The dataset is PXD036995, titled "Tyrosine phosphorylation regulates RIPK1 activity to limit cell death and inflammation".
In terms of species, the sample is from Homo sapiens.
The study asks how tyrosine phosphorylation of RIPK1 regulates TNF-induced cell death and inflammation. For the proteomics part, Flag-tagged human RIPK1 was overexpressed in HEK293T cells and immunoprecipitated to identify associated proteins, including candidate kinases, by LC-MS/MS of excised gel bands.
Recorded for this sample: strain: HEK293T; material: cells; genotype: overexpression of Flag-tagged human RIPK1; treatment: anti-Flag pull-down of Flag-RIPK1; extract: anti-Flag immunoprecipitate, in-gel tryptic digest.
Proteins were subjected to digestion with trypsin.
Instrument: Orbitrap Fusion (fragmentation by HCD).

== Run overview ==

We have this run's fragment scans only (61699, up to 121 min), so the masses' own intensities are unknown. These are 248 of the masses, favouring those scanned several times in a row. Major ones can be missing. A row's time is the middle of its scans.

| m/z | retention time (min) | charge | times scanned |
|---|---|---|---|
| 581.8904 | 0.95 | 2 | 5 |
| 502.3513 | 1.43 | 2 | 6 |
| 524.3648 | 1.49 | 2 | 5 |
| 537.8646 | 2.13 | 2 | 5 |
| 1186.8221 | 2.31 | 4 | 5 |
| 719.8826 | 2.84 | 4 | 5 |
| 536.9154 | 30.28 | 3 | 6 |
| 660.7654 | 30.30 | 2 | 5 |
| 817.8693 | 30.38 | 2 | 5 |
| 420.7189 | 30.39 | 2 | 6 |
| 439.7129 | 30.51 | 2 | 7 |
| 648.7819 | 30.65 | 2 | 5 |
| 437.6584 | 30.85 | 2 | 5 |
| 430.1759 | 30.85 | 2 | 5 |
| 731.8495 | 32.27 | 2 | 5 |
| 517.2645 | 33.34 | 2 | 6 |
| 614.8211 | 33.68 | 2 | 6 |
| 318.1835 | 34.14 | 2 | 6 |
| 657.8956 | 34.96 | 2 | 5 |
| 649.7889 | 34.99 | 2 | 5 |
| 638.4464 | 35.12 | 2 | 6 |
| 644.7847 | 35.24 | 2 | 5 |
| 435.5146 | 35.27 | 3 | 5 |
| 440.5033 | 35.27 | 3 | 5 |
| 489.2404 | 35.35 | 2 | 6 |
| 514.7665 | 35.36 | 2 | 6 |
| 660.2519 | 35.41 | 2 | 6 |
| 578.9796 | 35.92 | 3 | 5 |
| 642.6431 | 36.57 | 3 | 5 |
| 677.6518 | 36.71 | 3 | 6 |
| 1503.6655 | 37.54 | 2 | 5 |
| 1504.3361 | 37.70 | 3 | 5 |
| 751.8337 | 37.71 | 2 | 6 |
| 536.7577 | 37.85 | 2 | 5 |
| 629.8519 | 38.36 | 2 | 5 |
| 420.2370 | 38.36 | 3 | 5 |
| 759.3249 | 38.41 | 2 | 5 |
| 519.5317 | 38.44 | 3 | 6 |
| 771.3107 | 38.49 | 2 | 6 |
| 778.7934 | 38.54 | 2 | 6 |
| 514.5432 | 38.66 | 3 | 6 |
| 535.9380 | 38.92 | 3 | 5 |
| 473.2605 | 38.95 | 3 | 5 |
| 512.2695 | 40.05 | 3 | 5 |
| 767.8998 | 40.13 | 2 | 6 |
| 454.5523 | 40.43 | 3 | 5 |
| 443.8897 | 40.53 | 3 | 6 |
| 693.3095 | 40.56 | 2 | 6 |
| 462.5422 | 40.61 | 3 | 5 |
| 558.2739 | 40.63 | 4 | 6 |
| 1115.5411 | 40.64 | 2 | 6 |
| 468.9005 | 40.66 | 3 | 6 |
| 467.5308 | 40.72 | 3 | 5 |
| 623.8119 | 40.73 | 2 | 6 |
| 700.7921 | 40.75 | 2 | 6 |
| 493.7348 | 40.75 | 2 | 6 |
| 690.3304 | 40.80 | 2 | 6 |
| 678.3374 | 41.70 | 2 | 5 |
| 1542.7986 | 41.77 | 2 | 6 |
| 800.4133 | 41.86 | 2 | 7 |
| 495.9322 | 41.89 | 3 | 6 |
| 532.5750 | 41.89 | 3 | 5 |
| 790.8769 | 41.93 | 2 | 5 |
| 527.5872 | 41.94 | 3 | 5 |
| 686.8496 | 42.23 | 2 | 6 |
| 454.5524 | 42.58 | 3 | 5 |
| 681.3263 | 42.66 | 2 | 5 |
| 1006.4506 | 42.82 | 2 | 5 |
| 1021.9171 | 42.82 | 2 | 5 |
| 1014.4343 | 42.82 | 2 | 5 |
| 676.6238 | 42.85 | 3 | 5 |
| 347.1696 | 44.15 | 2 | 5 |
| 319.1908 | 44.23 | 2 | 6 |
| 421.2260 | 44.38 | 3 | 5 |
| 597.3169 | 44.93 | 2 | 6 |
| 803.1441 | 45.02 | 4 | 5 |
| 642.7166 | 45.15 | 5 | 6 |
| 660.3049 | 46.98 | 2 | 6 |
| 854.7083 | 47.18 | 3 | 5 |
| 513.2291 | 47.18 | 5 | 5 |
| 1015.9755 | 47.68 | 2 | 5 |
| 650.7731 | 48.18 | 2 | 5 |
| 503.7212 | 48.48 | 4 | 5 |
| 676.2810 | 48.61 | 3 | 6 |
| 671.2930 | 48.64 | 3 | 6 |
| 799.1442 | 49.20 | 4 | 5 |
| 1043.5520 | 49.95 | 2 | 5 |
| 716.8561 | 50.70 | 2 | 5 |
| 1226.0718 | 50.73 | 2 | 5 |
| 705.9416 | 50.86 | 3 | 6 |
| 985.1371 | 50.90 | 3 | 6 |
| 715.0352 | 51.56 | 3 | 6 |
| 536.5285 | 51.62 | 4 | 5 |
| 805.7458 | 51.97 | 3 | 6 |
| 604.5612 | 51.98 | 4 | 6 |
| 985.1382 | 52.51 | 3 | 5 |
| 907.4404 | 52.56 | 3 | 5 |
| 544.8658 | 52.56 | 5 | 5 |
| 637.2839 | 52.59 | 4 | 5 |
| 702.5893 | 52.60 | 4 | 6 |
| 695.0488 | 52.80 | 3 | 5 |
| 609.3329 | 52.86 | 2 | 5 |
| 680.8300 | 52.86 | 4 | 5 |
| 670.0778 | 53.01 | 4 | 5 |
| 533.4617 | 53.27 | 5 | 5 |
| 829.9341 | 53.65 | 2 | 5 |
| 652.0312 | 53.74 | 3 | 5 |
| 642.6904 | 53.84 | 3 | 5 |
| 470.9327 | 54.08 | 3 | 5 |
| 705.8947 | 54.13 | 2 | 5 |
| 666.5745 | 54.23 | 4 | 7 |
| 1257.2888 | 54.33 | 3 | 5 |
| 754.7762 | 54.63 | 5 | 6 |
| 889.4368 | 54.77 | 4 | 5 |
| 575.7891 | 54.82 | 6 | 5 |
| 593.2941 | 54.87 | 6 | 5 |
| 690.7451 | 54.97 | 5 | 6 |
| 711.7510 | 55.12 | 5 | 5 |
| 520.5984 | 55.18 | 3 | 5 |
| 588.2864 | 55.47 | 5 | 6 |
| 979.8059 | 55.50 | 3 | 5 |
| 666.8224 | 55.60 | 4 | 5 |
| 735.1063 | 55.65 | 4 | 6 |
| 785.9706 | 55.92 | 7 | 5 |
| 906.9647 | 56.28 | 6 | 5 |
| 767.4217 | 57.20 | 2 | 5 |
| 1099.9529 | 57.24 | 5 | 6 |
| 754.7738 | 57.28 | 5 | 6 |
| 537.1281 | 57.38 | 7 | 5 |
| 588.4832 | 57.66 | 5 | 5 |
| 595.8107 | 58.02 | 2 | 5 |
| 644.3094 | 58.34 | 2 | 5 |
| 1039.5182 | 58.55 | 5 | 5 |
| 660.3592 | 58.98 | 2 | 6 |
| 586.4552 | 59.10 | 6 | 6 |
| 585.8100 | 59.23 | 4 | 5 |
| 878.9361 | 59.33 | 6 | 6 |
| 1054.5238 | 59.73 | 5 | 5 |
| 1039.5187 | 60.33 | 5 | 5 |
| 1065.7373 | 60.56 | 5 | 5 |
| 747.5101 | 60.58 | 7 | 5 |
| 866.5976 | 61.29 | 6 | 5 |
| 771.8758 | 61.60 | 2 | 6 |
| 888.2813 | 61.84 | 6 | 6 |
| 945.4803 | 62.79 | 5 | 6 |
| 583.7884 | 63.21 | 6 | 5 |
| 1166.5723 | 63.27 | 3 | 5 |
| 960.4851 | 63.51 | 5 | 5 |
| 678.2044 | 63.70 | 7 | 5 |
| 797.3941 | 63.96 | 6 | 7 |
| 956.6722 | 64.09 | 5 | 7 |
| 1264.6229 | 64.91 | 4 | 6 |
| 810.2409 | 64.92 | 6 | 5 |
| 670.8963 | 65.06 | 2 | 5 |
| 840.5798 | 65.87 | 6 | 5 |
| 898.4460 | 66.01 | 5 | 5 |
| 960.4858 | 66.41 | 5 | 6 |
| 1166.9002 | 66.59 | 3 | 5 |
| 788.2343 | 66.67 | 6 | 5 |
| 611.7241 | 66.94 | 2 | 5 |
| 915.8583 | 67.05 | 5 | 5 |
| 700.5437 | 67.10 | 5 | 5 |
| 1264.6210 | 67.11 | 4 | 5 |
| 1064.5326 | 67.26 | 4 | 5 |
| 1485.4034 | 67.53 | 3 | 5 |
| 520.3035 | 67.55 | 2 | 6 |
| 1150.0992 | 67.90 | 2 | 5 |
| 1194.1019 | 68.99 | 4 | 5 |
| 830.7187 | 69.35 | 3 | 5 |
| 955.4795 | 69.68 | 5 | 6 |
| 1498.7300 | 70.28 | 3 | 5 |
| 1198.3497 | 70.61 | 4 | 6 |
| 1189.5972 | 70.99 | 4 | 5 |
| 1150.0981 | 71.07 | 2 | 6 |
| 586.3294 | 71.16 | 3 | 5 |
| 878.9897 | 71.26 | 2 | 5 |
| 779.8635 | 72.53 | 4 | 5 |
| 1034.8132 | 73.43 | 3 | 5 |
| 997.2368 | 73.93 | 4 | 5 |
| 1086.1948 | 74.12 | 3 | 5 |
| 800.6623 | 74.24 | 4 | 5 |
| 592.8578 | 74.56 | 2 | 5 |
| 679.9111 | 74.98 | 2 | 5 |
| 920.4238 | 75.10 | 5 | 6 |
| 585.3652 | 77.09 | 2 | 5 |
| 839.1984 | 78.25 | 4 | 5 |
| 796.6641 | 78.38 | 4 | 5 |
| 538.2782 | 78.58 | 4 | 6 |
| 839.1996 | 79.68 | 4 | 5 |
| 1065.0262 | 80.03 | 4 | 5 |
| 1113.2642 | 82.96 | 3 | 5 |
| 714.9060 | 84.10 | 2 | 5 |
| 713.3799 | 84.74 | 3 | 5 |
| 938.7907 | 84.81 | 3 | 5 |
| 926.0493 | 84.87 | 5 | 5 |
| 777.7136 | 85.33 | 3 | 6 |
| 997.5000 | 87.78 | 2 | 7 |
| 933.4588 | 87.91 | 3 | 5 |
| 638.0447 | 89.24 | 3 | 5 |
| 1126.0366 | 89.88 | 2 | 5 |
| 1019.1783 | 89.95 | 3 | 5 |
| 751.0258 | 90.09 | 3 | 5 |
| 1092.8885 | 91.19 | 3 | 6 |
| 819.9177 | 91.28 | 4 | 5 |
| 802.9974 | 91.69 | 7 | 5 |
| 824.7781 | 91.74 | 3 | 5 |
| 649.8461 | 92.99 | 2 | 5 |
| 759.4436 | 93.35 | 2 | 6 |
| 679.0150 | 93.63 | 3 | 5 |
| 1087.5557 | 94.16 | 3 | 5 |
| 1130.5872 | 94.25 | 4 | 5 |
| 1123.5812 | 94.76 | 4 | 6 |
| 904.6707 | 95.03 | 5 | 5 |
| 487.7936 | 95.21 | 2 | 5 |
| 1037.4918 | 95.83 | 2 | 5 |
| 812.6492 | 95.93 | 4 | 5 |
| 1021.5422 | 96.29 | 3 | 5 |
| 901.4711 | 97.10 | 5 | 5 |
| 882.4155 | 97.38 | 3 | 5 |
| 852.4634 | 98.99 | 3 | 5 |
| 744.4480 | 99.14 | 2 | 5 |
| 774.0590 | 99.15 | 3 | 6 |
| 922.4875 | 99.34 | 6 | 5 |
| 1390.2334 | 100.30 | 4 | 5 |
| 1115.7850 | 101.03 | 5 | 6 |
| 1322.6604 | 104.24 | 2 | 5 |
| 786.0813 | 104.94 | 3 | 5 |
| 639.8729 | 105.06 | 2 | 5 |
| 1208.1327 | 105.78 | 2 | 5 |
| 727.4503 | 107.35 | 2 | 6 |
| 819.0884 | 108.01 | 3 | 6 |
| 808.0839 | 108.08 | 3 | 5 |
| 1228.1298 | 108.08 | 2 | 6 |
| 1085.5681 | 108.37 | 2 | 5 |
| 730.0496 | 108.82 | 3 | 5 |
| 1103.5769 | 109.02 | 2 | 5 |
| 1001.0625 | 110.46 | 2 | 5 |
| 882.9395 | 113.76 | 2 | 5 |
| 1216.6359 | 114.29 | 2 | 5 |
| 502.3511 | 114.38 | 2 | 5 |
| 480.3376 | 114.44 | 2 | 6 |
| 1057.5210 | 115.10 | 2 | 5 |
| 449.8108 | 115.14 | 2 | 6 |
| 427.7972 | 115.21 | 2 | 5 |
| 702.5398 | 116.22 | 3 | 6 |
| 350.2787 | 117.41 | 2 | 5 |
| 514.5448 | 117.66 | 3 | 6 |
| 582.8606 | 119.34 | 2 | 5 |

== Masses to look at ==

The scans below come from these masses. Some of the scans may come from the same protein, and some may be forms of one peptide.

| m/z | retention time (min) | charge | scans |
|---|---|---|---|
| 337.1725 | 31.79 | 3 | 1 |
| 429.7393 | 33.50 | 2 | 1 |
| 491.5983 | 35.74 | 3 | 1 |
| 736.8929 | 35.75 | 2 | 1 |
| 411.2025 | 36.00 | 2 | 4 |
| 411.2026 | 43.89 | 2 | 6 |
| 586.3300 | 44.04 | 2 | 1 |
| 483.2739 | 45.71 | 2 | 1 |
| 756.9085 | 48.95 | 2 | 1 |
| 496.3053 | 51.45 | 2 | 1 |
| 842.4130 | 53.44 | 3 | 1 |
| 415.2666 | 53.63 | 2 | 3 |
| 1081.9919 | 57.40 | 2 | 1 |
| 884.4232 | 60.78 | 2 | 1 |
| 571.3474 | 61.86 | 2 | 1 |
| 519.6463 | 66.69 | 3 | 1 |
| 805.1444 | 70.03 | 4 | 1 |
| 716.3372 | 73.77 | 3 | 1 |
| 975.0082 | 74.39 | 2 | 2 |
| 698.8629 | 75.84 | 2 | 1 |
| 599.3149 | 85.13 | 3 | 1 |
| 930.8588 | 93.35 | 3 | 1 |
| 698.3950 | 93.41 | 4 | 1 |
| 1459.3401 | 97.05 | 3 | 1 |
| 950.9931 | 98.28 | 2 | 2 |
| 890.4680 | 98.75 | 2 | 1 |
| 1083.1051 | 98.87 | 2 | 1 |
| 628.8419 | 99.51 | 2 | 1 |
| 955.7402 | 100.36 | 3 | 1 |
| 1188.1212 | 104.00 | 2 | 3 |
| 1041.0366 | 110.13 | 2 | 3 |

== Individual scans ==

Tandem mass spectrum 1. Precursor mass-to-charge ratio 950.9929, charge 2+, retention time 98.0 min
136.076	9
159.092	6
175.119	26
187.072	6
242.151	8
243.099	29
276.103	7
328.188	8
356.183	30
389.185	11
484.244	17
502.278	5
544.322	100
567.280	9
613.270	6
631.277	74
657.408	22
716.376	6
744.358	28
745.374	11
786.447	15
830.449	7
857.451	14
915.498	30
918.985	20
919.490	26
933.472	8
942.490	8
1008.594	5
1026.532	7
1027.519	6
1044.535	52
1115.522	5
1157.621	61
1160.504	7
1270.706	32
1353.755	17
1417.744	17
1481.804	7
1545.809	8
Assignment: [Acetyl]-AELQM[Oxidation]LLEEEIPSGKR, secure
Peaks accounted for:
m/z 544.322: y5
m/z 631.277: b5
m/z 1157.621: y10
m/z 1044.535: y9
m/z 1270.706: y11
m/z 915.498: y8
m/z 356.183: b3
m/z 243.099: b2
m/z 744.358: b6
m/z 175.119: y1
m/z 657.408: y6
m/z 484.244: b4
m/z 1417.744: y12
m/z 786.447: y7
m/z 857.451: b7
m/z 389.185: int. LQM[Oxidation]
m/z 567.280: b5-CH4SO
m/z 942.490: precursor-NH3++
m/z 328.188: a3
m/z 1545.809: y13
m/z 242.151: int. LQ
m/z 1481.804: y13-CH4SO
m/z 276.103: int. QM[Oxidation]
m/z 1026.532: y9-H2O
m/z 1027.519: y9-NH3
m/z 613.270: b5-H2O
m/z 1115.522: b9

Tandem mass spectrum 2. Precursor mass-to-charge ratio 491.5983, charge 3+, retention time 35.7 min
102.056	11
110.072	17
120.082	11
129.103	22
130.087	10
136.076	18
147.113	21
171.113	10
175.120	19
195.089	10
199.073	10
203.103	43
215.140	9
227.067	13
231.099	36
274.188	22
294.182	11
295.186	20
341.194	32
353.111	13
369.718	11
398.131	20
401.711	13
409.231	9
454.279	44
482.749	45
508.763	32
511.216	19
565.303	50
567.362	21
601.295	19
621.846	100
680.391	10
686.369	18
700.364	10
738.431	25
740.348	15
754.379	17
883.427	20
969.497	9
Assignment: TELLVDRENEVR, secure
Peaks accounted for:
m/z 621.846: y10++
m/z 565.303: y9++
m/z 203.103: a2
m/z 231.099: b2
m/z 508.763: y8++
m/z 274.188: y2
m/z 175.120: y1
m/z 686.369: y11++
m/z 401.711: y6++
m/z 102.056: Imm-E
Probably co-isolated: EDGNILGHK (2+), giving y1 147.113, y3 341.194, y4 454.279, y5 567.362, y7 738.431

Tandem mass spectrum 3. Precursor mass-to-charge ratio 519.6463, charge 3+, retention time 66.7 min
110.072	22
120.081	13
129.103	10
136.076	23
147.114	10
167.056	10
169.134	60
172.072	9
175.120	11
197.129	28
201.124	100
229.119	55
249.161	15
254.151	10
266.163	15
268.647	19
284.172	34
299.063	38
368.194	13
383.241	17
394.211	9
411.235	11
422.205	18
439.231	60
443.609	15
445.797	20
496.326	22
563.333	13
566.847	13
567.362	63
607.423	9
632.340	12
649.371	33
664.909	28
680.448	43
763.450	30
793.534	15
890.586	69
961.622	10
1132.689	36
Assignment: VEPVGNAPLLALVHK, secure
Peaks accounted for:
m/z 201.124: a2
m/z 890.586: y8
m/z 567.362: y5
m/z 169.134: int. PV-CO
m/z 439.231: int. PVGNA
m/z 229.119: b2
m/z 680.448: y6
m/z 1132.689: y11
m/z 284.172: y2
m/z 197.129: int. PV
m/z 664.909: y13++
m/z 110.072: Imm-H
m/z 496.326: y4
m/z 445.797: y8++
m/z 383.241: y3
m/z 793.534: y7
m/z 266.163: y2-H2O
m/z 443.609: y13+++
m/z 368.194: int. PVGN
m/z 566.847: y11++
m/z 129.103: y1-H2O
m/z 254.151: int. PVG
m/z 961.622: y9
m/z 147.114: y1
m/z 172.072: int. GN
m/z 607.423: int. PLLALV

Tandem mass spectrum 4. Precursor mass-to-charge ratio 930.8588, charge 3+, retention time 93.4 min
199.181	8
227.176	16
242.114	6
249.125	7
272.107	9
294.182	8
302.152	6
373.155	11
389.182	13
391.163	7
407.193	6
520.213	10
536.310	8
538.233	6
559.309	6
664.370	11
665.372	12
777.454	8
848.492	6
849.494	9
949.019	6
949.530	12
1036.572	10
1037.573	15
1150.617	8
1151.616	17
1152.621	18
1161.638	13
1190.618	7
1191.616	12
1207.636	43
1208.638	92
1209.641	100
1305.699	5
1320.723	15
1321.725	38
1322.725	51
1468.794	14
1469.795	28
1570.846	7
Assignment: LLIEPTAGVGVAAVLSQHFQTVSPEVK, uncertain
Peaks accounted for:
m/z 1322.725: b26++
m/z 1152.621: y23-H2O++
m/z 1151.616: b23-NH3++
m/z 227.176: b2
m/z 1161.638: y23++
m/z 777.454: b8-H2O
m/z 199.181: a2
m/z 559.309: y5
m/z 949.019: y18++

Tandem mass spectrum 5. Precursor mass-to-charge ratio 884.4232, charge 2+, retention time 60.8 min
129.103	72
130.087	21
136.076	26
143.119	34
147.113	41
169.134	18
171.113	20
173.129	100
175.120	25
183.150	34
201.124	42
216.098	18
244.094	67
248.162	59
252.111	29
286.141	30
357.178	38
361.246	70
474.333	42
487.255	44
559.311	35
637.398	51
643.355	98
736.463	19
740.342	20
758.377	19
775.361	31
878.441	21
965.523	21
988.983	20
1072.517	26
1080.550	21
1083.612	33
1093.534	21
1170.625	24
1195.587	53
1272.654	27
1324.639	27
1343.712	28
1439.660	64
Assignment: SLQDEDDNDVYILTK, secure
Peaks accounted for:
m/z 173.129: a2
m/z 129.103: y1-H2O
m/z 361.246: y3
m/z 244.094: int. QD
m/z 1439.660: y12
m/z 248.162: y2
m/z 1195.587: y10
m/z 637.398: y5
m/z 474.333: y4
m/z 201.124: b2
m/z 147.113: y1
m/z 357.178: int. LQD
m/z 775.361: y13-H2O++
m/z 1324.639: y11
m/z 136.076: Imm-Y
m/z 965.523: y8
m/z 1080.550: y9
m/z 130.087: y1-NH3
m/z 736.463: y6
m/z 216.098: int. QD-CO

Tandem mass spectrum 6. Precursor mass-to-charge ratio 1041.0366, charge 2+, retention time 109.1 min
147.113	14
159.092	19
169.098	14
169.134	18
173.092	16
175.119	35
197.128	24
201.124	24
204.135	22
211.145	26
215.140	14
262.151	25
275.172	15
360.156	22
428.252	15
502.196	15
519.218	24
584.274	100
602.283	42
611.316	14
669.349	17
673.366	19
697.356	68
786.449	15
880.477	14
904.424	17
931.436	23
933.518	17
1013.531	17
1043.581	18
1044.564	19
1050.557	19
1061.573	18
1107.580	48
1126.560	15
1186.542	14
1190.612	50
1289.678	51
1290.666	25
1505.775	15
Assignment: NTVLC[Trioxidation]NVVEQFLQADLAR, outside chance
Peaks accounted for:
m/z 1289.678: y11
m/z 1190.612: y10
m/z 175.119: y1
m/z 673.366: y6
m/z 1044.564: y9-NH3
m/z 1061.573: y9
m/z 933.518: y8
m/z 428.252: b4
m/z 786.449: y7

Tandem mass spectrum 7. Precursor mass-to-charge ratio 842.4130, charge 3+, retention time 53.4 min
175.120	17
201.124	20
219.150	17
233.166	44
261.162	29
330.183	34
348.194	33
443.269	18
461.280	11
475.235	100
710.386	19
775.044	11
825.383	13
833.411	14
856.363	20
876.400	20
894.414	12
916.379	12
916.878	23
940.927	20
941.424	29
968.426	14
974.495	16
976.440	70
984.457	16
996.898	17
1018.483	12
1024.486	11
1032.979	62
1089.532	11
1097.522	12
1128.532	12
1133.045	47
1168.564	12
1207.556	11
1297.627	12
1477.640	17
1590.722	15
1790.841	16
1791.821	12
Assignment: IFSIIAEGEMHEAIKHEDPC[Carbamidomethyl]AK, secure
Peaks accounted for:
m/z 475.235: y4
m/z 976.440: y17++
m/z 1032.979: y18++
m/z 1133.045: y20++
m/z 233.166: a2
m/z 330.183: b3-H2O
m/z 348.194: b3
m/z 261.162: b2
m/z 941.424: y16++ M+1
m/z 940.927: y16++
m/z 856.363: y7
m/z 876.400: y15++
m/z 201.124: y2-NH3
m/z 443.269: b4-H2O
m/z 984.457: y8
m/z 1097.522: y9
m/z 1168.564: y10
m/z 1297.627: y11
m/z 1089.532: y19++
m/z 461.280: b4

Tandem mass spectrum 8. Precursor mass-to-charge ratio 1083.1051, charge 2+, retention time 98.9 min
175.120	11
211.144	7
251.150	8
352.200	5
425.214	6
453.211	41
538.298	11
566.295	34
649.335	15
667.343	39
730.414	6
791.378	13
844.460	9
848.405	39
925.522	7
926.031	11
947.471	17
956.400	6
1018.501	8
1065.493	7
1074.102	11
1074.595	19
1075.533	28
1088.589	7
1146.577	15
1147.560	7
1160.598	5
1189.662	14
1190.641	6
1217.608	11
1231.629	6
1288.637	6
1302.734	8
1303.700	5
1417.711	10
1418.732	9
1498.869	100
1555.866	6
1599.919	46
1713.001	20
Assignment: DSIHLTPVLTSSILNQLTGR, probable
Peaks accounted for:
m/z 1498.869: y14
m/z 1599.919: y15
m/z 453.211: b4
m/z 667.343: b6
m/z 566.295: b5
m/z 1713.001: y16
m/z 1074.595: precursor-NH3++
m/z 649.335: b6-H2O
m/z 1189.662: y11
m/z 1074.102: precursor-H2O++
m/z 175.120: y1
m/z 538.298: a5
m/z 926.031: y17++ M+1
m/z 251.150: int. IH
m/z 1302.734: y12
m/z 925.522: y17++
m/z 425.214: a4
m/z 730.414: b14-H2O++
m/z 352.200: int. HLT

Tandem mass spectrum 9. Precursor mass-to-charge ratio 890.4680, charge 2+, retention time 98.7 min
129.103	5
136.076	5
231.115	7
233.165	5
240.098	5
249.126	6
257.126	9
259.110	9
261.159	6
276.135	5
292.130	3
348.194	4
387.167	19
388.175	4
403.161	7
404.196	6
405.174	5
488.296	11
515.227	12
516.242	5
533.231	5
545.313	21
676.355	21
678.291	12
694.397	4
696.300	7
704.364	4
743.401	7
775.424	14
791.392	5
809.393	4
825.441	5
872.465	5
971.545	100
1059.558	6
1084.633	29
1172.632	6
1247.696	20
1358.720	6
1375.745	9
Assignment: EFQQYLPVVMGPLMK, secure
Peaks accounted for:
m/z 971.545: y9
m/z 1084.633: y10
m/z 676.355: y6
m/z 545.313: y5
m/z 1247.696: y11
m/z 387.167: b3-H2O
m/z 775.424: y7
m/z 515.227: b4-H2O
m/z 678.291: b5-H2O
m/z 488.296: y4
m/z 257.126: int. QQ
m/z 1375.745: y12
m/z 259.110: b2-H2O
m/z 696.300: b5
m/z 231.115: int. VM
m/z 404.196: int. FQQ
m/z 1358.720: y12-NH3
m/z 249.126: a2
m/z 405.174: b3
m/z 136.076: Imm-Y
m/z 533.231: b4
m/z 129.103: y1-H2O
m/z 276.135: int. FQ
m/z 809.393: b6
m/z 292.130: int. QY

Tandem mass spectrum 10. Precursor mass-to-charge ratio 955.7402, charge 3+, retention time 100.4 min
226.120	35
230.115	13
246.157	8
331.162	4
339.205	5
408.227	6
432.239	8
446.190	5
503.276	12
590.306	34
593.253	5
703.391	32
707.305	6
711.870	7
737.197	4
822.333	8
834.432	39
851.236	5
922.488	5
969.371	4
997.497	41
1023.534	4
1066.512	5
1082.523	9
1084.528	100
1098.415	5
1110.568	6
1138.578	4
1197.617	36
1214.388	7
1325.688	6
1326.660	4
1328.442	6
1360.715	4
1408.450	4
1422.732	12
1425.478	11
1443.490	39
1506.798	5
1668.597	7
Assignment: TQTDFNDM[Oxidation]EDDDPQISYMISAWAR, secure
Peaks accounted for:
m/z 1084.528: y9
m/z 997.497: y8
m/z 1443.490: b12
m/z 834.432: y7
m/z 1197.617: y10
m/z 226.120: int. PQ
m/z 590.306: y5
m/z 703.391: y6
m/z 230.115: b2
m/z 503.276: y4
m/z 1422.732: y12
m/z 1425.478: b12-H2O
m/z 432.239: y3
m/z 246.157: y2
m/z 822.333: b7
m/z 1668.597: b14
m/z 711.870: y12++
m/z 1328.442: b11
m/z 707.305: b6
m/z 1325.688: y11
m/z 593.253: b5
m/z 339.205: int. PQI
m/z 1098.415: b9
m/z 446.190: b4
m/z 1066.512: y9-H2O
m/z 969.371: b8
m/z 331.162: b3

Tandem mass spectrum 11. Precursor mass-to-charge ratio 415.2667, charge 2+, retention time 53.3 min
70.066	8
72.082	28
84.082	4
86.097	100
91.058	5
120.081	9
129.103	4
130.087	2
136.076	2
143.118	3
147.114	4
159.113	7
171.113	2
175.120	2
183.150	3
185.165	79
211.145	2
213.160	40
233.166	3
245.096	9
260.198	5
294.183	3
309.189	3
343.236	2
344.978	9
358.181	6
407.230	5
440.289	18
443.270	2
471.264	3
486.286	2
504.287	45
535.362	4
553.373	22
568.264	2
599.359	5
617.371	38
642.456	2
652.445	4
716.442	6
Assignment: LVLPM[Oxidation]IK, secure
Peaks accounted for:
m/z 86.097: Imm-L/I
m/z 185.165: a2
m/z 504.287: y4
m/z 213.160: b2
m/z 617.371: y5
m/z 72.082: Imm-V
m/z 553.373: y5-CH4SO
m/z 440.289: y4-CH4SO
m/z 245.096: int. PM[Oxidation]
m/z 70.066: Imm-P
m/z 716.442: y6
m/z 358.181: int. LPM[Oxidation]
m/z 260.198: y2
m/z 407.230: y3
m/z 129.103: y1-H2O
m/z 147.114: y1
m/z 84.082: Imm-K-NH3
m/z 652.445: y6-CH4SO
m/z 183.150: int. LP-CO
m/z 309.189: y5++
m/z 471.264: int. LPM[Oxidation]I
m/z 343.236: y3-CH4SO
m/z 211.145: int. LP
m/z 130.087: y1-NH3

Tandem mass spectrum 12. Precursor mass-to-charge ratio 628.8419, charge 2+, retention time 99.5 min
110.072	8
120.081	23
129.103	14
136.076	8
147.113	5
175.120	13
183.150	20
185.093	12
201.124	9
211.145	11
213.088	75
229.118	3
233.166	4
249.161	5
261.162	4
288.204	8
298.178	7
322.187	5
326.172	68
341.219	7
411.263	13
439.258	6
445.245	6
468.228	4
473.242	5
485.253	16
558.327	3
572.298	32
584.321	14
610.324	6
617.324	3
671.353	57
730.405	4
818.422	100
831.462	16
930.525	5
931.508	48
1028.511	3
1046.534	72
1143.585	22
Assignment: LPDIFSVYFR, secure
Peaks accounted for:
m/z 818.422: y6
m/z 213.088: int. PD
m/z 1046.534: y8
m/z 326.172: b3
m/z 671.353: y5
m/z 931.508: y7
m/z 572.298: y9++
m/z 120.081: Imm-F
m/z 1143.585: y9
m/z 183.150: a2
m/z 485.253: y3
m/z 584.321: y4
m/z 411.263: a4
m/z 175.120: y1
m/z 185.093: int. PD-CO
m/z 211.145: b2
m/z 201.124: int. DI-CO
m/z 136.076: Imm-Y
m/z 298.178: a3
m/z 439.258: b4
m/z 322.187: y2
m/z 473.242: int. PDIF
m/z 468.228: y3-NH3
m/z 261.162: int. IF
m/z 233.166: int. IF-CO
m/z 229.118: int. DI

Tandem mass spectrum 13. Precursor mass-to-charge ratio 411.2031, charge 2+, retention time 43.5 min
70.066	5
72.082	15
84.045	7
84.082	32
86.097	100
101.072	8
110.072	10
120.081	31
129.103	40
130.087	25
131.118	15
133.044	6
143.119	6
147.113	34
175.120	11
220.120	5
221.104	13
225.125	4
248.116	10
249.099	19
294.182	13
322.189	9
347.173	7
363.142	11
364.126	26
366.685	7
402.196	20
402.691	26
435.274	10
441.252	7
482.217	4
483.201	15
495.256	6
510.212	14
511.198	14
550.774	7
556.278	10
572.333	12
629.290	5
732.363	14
Assignment: QSETTQK, probable
Peaks accounted for:
m/z 129.103: y1-H2O
m/z 147.113: y1
m/z 84.082: Imm-K-NH3
m/z 402.691: precursor-NH3++
m/z 130.087: y1-NH3
m/z 402.196: precursor-H2O++
m/z 101.072: a1
m/z 347.173: y6++
m/z 84.045: Imm-E-H2O

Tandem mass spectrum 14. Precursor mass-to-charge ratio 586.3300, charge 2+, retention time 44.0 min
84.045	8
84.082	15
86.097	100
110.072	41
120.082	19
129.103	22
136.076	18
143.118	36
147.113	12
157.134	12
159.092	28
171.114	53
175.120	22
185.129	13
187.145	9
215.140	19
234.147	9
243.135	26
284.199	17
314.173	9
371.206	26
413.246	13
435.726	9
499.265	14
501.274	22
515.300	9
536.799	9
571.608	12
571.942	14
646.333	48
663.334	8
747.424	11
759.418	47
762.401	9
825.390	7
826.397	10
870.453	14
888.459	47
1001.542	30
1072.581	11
Assignment: VALEIFQHSK, secure
Peaks accounted for:
m/z 86.097: Imm-L/I
m/z 171.114: b2
m/z 646.333: y5
m/z 888.459: y7
m/z 759.418: y6
m/z 110.072: Imm-H
m/z 143.118: a2
m/z 1001.542: y8
m/z 243.135: int. LE
m/z 371.206: y3
m/z 129.103: y1-H2O
m/z 501.274: y8++
m/z 215.140: int. LE-CO
m/z 120.082: Imm-F
m/z 284.199: b3
m/z 84.082: Imm-K-NH3
m/z 870.453: y7-H2O
m/z 499.265: y4
m/z 185.129: int. AL
m/z 413.246: b4
m/z 157.134: int. AL-CO
m/z 147.113: y1
m/z 1072.581: y9
m/z 314.173: int. ALE
m/z 536.799: y9++
m/z 435.726: y7-H2O++
m/z 234.147: y2
m/z 84.045: Imm-E-H2O

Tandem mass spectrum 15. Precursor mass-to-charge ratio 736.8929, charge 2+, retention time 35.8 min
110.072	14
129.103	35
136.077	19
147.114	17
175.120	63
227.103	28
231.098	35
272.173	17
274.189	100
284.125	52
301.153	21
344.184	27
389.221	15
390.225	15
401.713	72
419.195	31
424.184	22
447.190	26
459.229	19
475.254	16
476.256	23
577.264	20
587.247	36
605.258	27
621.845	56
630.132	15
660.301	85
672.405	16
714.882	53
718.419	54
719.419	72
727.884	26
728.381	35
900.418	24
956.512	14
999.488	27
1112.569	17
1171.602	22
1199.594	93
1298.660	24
The same neutral mass as scan 2, at another charge and at about the same time. The peaks in common include scan 2's b2, y1, y2, y6++ and y10++.
Assignment: TELLVDRENEVR, secure
Peaks accounted for:
m/z 274.189: y2
m/z 1199.594: b10
m/z 401.713: y6++
m/z 175.120: y1
m/z 621.845: y10++
m/z 728.381: precursor-NH3++
m/z 231.098: b2
m/z 344.184: b3
m/z 999.488: y8-NH3
m/z 727.884: precursor-H2O++
m/z 1298.660: b11
m/z 900.418: y7-NH3
m/z 1171.602: a10
m/z 459.229: y7++
m/z 1112.569: y9-NH3
m/z 956.512: b8

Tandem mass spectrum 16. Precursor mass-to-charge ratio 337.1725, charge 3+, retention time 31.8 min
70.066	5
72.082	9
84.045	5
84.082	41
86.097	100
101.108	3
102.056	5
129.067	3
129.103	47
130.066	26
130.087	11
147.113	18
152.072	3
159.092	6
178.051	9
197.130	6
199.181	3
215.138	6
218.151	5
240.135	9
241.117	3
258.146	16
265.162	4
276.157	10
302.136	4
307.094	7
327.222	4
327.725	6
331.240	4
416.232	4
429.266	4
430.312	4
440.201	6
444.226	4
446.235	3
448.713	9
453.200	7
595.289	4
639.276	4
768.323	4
Assignment: KLEGC[Carbamidomethyl]TSSK, probable
Peaks accounted for:
m/z 86.097: Imm-L/I
m/z 129.103: y1-H2O
m/z 84.082: Imm-K-NH3
m/z 147.113: y1
m/z 130.087: y1-NH3
m/z 102.056: Imm-E
m/z 84.045: Imm-E-H2O
m/z 639.276: y6
m/z 768.323: y7
m/z 101.108: a1

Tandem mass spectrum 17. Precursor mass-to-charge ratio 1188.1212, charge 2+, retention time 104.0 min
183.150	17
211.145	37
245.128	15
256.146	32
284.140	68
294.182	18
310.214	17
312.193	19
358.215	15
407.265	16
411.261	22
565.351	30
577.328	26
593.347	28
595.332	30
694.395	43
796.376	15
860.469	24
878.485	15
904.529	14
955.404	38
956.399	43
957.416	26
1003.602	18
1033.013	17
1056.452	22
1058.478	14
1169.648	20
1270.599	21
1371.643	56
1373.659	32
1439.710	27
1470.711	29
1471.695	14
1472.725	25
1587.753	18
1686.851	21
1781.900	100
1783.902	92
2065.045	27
Assignment: no peptide assigned

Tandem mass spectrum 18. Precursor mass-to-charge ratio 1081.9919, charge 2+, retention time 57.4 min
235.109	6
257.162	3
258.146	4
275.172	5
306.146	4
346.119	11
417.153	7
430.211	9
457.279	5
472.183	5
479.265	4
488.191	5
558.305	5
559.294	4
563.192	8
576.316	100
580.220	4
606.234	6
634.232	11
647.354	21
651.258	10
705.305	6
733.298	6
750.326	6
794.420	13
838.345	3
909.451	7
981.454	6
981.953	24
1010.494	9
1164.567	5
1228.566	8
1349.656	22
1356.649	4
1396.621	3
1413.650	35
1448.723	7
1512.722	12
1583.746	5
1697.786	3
Assignment: YAAC[Carbamidomethyl]NAVGQM[Oxidation]ATDFAPGFQK, secure
Peaks accounted for:
m/z 576.316: y5
m/z 1413.650: y13
m/z 1349.656: y13-CH4SO
m/z 647.354: y6
m/z 794.420: y7
m/z 1512.722: y14
m/z 634.232: b6-NH3
m/z 346.119: int. AC[Carbamidomethyl]N
m/z 651.258: b6
m/z 1010.494: y9
m/z 430.211: int. PGFQ
m/z 1228.566: y11
m/z 563.192: b5-NH3
m/z 1448.723: y14-CH4SO
m/z 909.451: y8
m/z 733.298: b7-NH3
m/z 750.326: b7
m/z 235.109: b2
m/z 1164.567: y11-CH4SO
m/z 275.172: y2
m/z 1583.746: y15
m/z 258.146: y2-NH3
m/z 306.146: b3
m/z 559.294: y5-NH3
m/z 479.265: y4
m/z 580.220: b5
m/z 1396.621: y13-NH3
m/z 257.162: y2-H2O

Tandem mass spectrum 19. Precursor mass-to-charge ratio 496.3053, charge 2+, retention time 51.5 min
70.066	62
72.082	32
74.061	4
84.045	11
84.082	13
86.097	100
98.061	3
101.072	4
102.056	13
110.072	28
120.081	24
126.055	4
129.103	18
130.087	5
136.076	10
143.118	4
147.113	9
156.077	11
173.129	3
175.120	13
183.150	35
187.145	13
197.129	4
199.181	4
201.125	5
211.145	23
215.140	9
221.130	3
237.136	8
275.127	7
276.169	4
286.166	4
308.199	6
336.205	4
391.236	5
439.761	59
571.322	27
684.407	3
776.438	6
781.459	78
Assignment: LPPLPAVER, secure
Peaks accounted for:
m/z 86.097: Imm-L/I
m/z 781.459: y7
m/z 70.066: Imm-P
m/z 439.761: y8++
m/z 183.150: a2
m/z 72.082: Imm-V
m/z 571.322: y5
m/z 211.145: b2
m/z 102.056: Imm-E
m/z 175.120: y1
m/z 84.045: Imm-E-H2O
m/z 308.199: b3
m/z 391.236: y7++
m/z 286.166: y5++
m/z 684.407: y6

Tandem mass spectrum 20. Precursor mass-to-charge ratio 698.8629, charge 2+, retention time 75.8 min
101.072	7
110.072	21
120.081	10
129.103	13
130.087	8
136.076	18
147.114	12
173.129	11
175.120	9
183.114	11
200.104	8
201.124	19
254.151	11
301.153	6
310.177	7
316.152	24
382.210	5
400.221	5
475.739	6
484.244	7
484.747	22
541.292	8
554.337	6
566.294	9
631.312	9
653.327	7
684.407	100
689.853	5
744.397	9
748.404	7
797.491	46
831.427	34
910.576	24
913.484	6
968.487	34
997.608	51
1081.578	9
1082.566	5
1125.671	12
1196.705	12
Assignment: SDILHSIFSSYK, probable
Peaks accounted for:
m/z 831.427: y7
m/z 968.487: y8
m/z 316.152: b3
m/z 484.747: y8++
m/z 110.072: Imm-H
m/z 201.124: int. SI
m/z 136.076: Imm-Y
m/z 129.103: y1-H2O
m/z 147.114: y1
m/z 183.114: int. SI-H2O
m/z 173.129: int. SI-CO
m/z 120.081: Imm-F
m/z 1081.578: y9
m/z 566.294: b5
m/z 631.312: y5
m/z 744.397: y6
m/z 130.087: y1-NH3
m/z 541.292: y9++
m/z 310.177: y2
m/z 653.327: b6
m/z 484.244: y4
m/z 748.404: b7-H2O
m/z 913.484: b8
m/z 475.739: y8-H2O++
m/z 689.853: precursor-H2O++

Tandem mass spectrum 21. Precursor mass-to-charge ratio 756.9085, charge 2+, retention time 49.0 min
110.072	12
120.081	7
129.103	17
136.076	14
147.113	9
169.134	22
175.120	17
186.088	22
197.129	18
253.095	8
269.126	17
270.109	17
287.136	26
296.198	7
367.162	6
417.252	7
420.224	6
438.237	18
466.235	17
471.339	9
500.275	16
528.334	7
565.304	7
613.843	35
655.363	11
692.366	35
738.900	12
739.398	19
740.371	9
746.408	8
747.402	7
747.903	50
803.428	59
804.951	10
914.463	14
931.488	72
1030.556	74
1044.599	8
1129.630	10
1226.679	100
Assignment: QGTPVVQGSLELER, secure
Peaks accounted for:
m/z 1226.679: y11
m/z 1030.556: y9
m/z 931.488: y8
m/z 803.428: y7
m/z 747.903: precursor-H2O++
m/z 613.843: y11++
m/z 287.136: b3
m/z 169.134: int. PV-CO
m/z 186.088: b2
m/z 197.129: int. PV
m/z 466.235: b5-NH3
m/z 270.109: b3-NH3
m/z 175.120: y1
m/z 269.126: b3-H2O
m/z 914.463: y8-NH3
m/z 655.363: y12-H2O++
m/z 1129.630: y10
m/z 746.408: y6
m/z 296.198: int. PVV
m/z 367.162: b4-NH3

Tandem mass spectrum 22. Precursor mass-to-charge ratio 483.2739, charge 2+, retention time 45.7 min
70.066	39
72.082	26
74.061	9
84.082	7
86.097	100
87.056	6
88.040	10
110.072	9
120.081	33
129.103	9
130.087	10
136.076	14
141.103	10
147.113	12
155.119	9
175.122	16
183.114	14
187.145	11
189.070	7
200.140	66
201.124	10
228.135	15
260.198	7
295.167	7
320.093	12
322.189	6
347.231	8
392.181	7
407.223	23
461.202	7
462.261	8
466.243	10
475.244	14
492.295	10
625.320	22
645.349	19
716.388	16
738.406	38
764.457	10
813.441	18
Assignment: NIIYDSIK, secure
Peaks accounted for:
m/z 86.097: Imm-L/I
m/z 200.140: a2
m/z 738.406: y6
m/z 625.320: y5
m/z 228.135: b2
m/z 136.076: Imm-Y
m/z 183.114: int. SI-H2O
m/z 147.113: y1
m/z 130.087: y1-NH3
m/z 88.040: Imm-D
m/z 201.124: int. SI
m/z 129.103: y1-H2O
m/z 347.231: y3
m/z 462.261: y4
m/z 84.082: Imm-K-NH3
m/z 392.181: int. IYD
m/z 260.198: y2
m/z 87.056: a1
Probably co-isolated: GDM[Oxidation]VTLPAGIYHR (3+), giving b3 320.093, y3 475.244, y5 645.349, y6 716.388, y7 813.441

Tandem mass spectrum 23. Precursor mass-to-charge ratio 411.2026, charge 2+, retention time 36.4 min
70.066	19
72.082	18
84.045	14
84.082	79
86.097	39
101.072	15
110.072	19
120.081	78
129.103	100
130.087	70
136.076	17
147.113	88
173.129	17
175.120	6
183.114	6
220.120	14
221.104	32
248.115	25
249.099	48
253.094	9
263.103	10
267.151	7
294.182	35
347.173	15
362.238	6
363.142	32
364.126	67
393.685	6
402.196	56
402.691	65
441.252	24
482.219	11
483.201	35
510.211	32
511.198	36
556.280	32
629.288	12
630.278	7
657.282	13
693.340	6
Assignment: QSETTQK, outside chance
Peaks accounted for:
m/z 129.103: y1-H2O
m/z 147.113: y1
m/z 84.082: Imm-K-NH3
m/z 130.087: y1-NH3
m/z 402.691: precursor-NH3++
m/z 402.196: precursor-H2O++
m/z 101.072: a1
m/z 347.173: y6++
m/z 84.045: Imm-E-H2O
m/z 657.282: b6-H2O
m/z 693.340: y6

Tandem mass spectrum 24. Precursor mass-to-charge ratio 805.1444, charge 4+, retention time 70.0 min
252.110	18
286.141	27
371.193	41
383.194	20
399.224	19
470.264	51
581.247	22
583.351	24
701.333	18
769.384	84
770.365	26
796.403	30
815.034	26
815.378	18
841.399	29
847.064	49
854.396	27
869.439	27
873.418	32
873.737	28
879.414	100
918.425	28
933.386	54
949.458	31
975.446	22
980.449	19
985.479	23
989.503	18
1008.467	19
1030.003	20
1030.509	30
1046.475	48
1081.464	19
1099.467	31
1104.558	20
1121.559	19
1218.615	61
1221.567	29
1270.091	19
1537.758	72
Assignment: ANDHQGFYLLNSIIEHM[Oxidation]PPESVDQYRK, uncertain
Peaks accounted for:
m/z 1218.615: y10
m/z 933.386: b8
m/z 1046.475: b9
m/z 1030.509: y17++ M+1
m/z 1030.003: y17++
m/z 1121.559: y9

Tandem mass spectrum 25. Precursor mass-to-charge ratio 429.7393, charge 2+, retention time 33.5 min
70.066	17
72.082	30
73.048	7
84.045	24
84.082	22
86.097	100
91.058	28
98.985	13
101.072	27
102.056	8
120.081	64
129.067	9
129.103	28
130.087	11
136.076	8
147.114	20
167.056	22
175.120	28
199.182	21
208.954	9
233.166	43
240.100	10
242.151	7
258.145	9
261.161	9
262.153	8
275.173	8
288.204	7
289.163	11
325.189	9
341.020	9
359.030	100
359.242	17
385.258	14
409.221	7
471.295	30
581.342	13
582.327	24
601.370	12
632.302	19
Assignment: no reliable match

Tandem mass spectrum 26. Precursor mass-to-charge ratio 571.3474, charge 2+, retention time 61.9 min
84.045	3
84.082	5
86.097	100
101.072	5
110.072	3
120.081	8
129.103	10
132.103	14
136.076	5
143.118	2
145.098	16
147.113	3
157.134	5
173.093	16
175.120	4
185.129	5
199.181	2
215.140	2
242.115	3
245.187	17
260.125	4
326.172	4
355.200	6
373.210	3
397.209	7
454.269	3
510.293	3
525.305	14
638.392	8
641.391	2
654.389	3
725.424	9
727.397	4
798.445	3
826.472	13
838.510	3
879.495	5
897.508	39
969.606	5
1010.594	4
Assignment: TASIKPEVALL, secure
Peaks accounted for:
m/z 86.097: Imm-L/I
m/z 897.508: b9
m/z 245.187: y2
m/z 145.098: a2
m/z 173.093: b2
m/z 132.103: y1
m/z 826.472: b8
m/z 397.209: int. PEVA
m/z 355.200: b4-H2O
m/z 969.606: y9
m/z 185.129: int. AL
m/z 157.134: int. AL-CO
m/z 879.495: b9-H2O
m/z 84.082: Imm-K-NH3
m/z 260.125: b3
m/z 1010.594: b10
m/z 727.397: b7
m/z 326.172: int. PEV
m/z 510.293: int. PEVAL
m/z 242.115: b3-H2O
m/z 373.210: b4
m/z 454.269: int. KPEV
m/z 84.045: Imm-E-H2O
m/z 641.391: y6

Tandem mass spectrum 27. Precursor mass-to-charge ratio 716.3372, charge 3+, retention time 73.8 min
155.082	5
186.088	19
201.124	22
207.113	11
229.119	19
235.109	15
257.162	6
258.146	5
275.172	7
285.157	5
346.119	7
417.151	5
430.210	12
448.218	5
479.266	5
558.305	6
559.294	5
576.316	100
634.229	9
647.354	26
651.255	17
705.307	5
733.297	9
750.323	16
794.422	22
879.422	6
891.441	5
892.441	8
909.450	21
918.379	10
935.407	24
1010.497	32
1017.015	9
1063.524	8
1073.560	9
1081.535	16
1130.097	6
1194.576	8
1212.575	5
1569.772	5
Relative to scan 18, this peptide measures about 15.98 Da lighter. Recurring here: scan 18's b7, y2, y4, y5, y6, y7, y8 and y9. Moved by the same mass: scan 18's y11 to 1212.575.
Assignment: YAAC[Carbamidomethyl]NAVGQMATDFAPGFQK, probable
Peaks accounted for:
m/z 576.316: y5
m/z 1010.497: y9
m/z 647.354: y6
m/z 935.407: b9
m/z 794.422: y7
m/z 909.450: y8
m/z 186.088: int. NA
m/z 651.255: b6
m/z 750.323: b7
m/z 1081.535: y10
m/z 235.109: b2
m/z 430.210: int. PGFQ
m/z 207.113: a2
m/z 918.379: b9-NH3
m/z 733.297: b7-NH3
m/z 634.229: b6-NH3
m/z 1194.576: y11-H2O
m/z 1063.524: y10-H2O
m/z 346.119: int. AC[Carbamidomethyl]N
m/z 275.172: y2
m/z 257.162: y2-H2O
m/z 155.082: int. PG
m/z 891.441: y8-H2O
m/z 285.157: int. NAV
m/z 1212.575: y11
m/z 479.266: y4
m/z 258.146: y2-NH3
m/z 559.294: y5-NH3

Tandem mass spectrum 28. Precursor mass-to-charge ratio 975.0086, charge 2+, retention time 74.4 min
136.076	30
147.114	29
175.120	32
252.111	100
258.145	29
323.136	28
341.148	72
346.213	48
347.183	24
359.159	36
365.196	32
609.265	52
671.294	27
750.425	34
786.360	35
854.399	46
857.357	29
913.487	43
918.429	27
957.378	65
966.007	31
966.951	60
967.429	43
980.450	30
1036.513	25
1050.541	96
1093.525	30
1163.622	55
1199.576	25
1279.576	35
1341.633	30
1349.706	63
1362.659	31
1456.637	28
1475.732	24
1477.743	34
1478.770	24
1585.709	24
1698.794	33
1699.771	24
Assignment: ETQLQWLHYYLQAQK, secure
Peaks accounted for:
m/z 1050.541: y8
m/z 341.148: b3-H2O
m/z 1349.706: y10
m/z 1163.622: y9
m/z 346.213: y3
m/z 913.487: y7
m/z 359.159: b3
m/z 1477.743: y11
m/z 750.425: y6
m/z 966.007: precursor-H2O++
m/z 1362.659: b10
m/z 136.076: Imm-Y
m/z 258.145: y2-NH3
m/z 147.114: y1
m/z 1036.513: b8
m/z 1199.576: b9
m/z 1475.732: b11

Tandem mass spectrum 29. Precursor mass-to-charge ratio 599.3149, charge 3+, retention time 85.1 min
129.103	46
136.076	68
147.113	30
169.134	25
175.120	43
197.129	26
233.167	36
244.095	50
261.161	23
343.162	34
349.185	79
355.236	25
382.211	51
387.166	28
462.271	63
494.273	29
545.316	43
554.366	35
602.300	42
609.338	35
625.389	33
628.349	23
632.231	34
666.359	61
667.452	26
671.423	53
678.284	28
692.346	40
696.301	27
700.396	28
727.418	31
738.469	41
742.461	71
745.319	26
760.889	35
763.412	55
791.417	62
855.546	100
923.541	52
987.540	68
Relative to scan 9, the neutral mass is about 16.00 Da heavier. Recurring here: that scan's b5 and y5. Shifted by that mass: scan 9's y6 to 692.346, y7 to 791.417, y9 to 987.540.
Assignment: EFQQYLPVVM[Oxidation]GPLMK, probable
Peaks accounted for:
m/z 136.076: Imm-Y
m/z 987.540: y9
m/z 462.271: y9-CH4SO++
m/z 791.417: y7
m/z 923.541: y9-CH4SO
m/z 129.103: y1-H2O
m/z 545.316: y5
m/z 692.346: y6
m/z 727.418: y7-CH4SO
m/z 147.113: y1
m/z 494.273: y9++
m/z 678.284: b5-H2O
m/z 387.166: b3-H2O
m/z 696.301: b5
m/z 628.349: y6-CH4SO

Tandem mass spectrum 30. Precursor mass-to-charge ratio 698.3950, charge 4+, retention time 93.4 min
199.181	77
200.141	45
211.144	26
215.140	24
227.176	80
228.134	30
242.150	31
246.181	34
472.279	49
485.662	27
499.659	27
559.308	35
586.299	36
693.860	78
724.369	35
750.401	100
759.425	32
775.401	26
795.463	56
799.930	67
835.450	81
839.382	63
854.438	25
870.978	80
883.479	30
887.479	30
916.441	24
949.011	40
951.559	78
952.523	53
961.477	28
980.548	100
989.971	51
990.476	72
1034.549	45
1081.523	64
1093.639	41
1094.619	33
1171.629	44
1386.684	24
Assignment: LLIEPTAGVGVAAVLSQHFQTVSPEVK, secure
Peaks accounted for:
m/z 750.401: y13++
m/z 835.450: y15++
m/z 227.176: b2
m/z 870.978: y16++
m/z 693.860: y12++
m/z 951.559: b10
m/z 199.181: a2
m/z 799.930: y14++
m/z 795.463: b8
m/z 952.523: b19++
m/z 472.279: y4
m/z 1034.549: y9
m/z 1171.629: y10
m/z 949.011: y18++
m/z 586.299: y10++
m/z 559.308: y5
m/z 246.181: y2
m/z 759.425: y7
m/z 242.150: int. VAA
m/z 887.479: y8
m/z 228.134: int. AGV
m/z 1386.684: y12

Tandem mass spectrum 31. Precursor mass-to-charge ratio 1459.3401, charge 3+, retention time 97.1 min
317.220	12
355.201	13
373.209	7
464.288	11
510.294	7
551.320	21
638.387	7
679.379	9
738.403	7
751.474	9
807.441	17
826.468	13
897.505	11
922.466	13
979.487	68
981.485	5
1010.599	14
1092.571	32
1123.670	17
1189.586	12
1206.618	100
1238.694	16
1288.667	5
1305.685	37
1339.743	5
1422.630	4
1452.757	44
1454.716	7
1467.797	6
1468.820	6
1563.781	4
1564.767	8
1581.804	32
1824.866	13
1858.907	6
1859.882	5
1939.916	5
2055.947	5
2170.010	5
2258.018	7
Against scan 26, the neutral mass is about 3234.32 Da heavier. The peaks in common include scan 26's b4, b8, b9 and b10.
Assignment: TASIKPEVALLDTQDM[Oxidation]ENM[Oxidation]SDDDGWEFVNLGDQQSFGIK, secure
Peaks accounted for:
m/z 1206.618: y11
m/z 979.487: y9
m/z 1452.757: y13
m/z 1305.685: y12
m/z 1092.571: y10
m/z 1581.804: y14
m/z 551.320: y5
m/z 807.441: y7
m/z 1123.670: b11
m/z 1238.694: b12
m/z 1010.599: b10
m/z 826.468: b8
m/z 355.201: b4-H2O
m/z 922.466: y8
m/z 1824.866: y16
m/z 1189.586: y11-NH3
m/z 317.220: y3
m/z 464.288: y4
m/z 897.505: b9
m/z 679.379: y6
m/z 1564.767: y14-NH3
m/z 510.294: int. PEVAL
m/z 373.209: b4
m/z 1467.797: b14
m/z 1858.907: b17
m/z 1939.916: y17
m/z 1339.743: b13
m/z 1288.667: y12-NH3
m/z 2170.010: y19
m/z 1563.781: y14-H2O

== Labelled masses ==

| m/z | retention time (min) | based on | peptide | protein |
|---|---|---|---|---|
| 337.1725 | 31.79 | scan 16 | KLEGC[Carbamidomethyl]TSSK | SHTN1 |
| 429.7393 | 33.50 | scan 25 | no label | - |
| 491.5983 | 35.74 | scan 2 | TELLVDRENEVR | ETNK2 |
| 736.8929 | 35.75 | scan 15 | TELLVDRENEVR | ETNK2 |
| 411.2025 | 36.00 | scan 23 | QSETTQK (only a guess) | FBN2, if the peptide is right |
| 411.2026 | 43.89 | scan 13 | QSETTQK | FBN2 |
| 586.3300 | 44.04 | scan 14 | VALEIFQHSK | MRPL39 |
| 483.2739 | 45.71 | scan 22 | NIIYDSIK | ETNK2 |
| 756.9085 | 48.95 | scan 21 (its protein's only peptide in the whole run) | QGTPVVQGSLELER | MTERF4 (rests on one peptide) |
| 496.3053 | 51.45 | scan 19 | LPPLPAVER | STAU1 |
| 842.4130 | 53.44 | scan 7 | IFSIIAEGEMHEAIKHEDPC[Carbamidomethyl]AK | IPO5 |
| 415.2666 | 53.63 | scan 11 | LVLPM[Oxidation]IK | IPO5 |
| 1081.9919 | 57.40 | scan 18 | YAAC[Carbamidomethyl]NAVGQM[Oxidation]ATDFAPGFQK | IPO5 |
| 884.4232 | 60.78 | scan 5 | SLQDEDDNDVYILTK | IPO5 |
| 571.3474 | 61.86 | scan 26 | TASIKPEVALL | IPO5 |
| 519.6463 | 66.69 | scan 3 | VEPVGNAPLLALVHK | TRIP12 |
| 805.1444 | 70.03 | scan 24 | ANDHQGFYLLNSIIEHM[Oxidation]PPESVDQYRK (uncertain) | CSE1L, if the peptide is right |
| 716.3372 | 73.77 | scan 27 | YAAC[Carbamidomethyl]NAVGQMATDFAPGFQK | IPO5 |
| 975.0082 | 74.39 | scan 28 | ETQLQWLHYYLQAQK | ETNK2 |
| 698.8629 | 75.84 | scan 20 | SDILHSIFSSYK | IPO5 |
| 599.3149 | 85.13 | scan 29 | EFQQYLPVVM[Oxidation]GPLMK | IPO5 |
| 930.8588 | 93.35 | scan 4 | LLIEPTAGVGVAAVLSQHFQTVSPEVK (uncertain) | SRR, if the peptide is right |
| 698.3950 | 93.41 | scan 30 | LLIEPTAGVGVAAVLSQHFQTVSPEVK | SRR |
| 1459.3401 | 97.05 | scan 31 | TASIKPEVALLDTQDM[Oxidation]ENM[Oxidation]SDDDGWEFVNLGDQQSFGIK | IPO5 |
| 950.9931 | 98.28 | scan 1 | [Acetyl]-AELQM[Oxidation]LLEEEIPSGKR | ABI1 |
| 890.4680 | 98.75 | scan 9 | EFQQYLPVVMGPLMK | IPO5 |
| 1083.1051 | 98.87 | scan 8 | DSIHLTPVLTSSILNQLTGR | SRR |
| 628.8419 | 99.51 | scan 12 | LPDIFSVYFR | TRIP12 |
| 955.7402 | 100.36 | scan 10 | TQTDFNDM[Oxidation]EDDDPQISYMISAWAR | IPO5 |
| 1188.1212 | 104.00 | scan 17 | no label | - |
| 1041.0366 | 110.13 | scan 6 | NTVLC[Trioxidation]NVVEQFLQADLAR (only a guess) | TRIM25, if the peptide is right |

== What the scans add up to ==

- Scans 2, 15, 22 and 28: 3 peptides of Ethanolamine kinase 2 (ETNK2, Q9NVF9). These scans cover residues 118-129, 254-261 and 303-317 of its 386 residues.
- Scans 3 and 12: 2 peptides of E3 ubiquitin-protein ligase TRIP12 (TRIP12, Q14669). These scans cover residues 913-922 and 1207-1221 of its 1992 residues.
- Scans 5, 7, 9, 10, 11, 18, 20, 26, 27, 29 and 31: 9 peptides of Importin-5 (IPO5, O00410). These scans cover residues 354-360, 417-436, 587-610, 618-671, 827-841, 843-854 and 1038-1059 of its 1097 residues.
- Scans 8 and 30: 2 peptides of Serine racemase (SRR, Q9GZT4). These scans cover residues 21-40 and 280-306 of its 340 residues. Scan 4 may belong here too.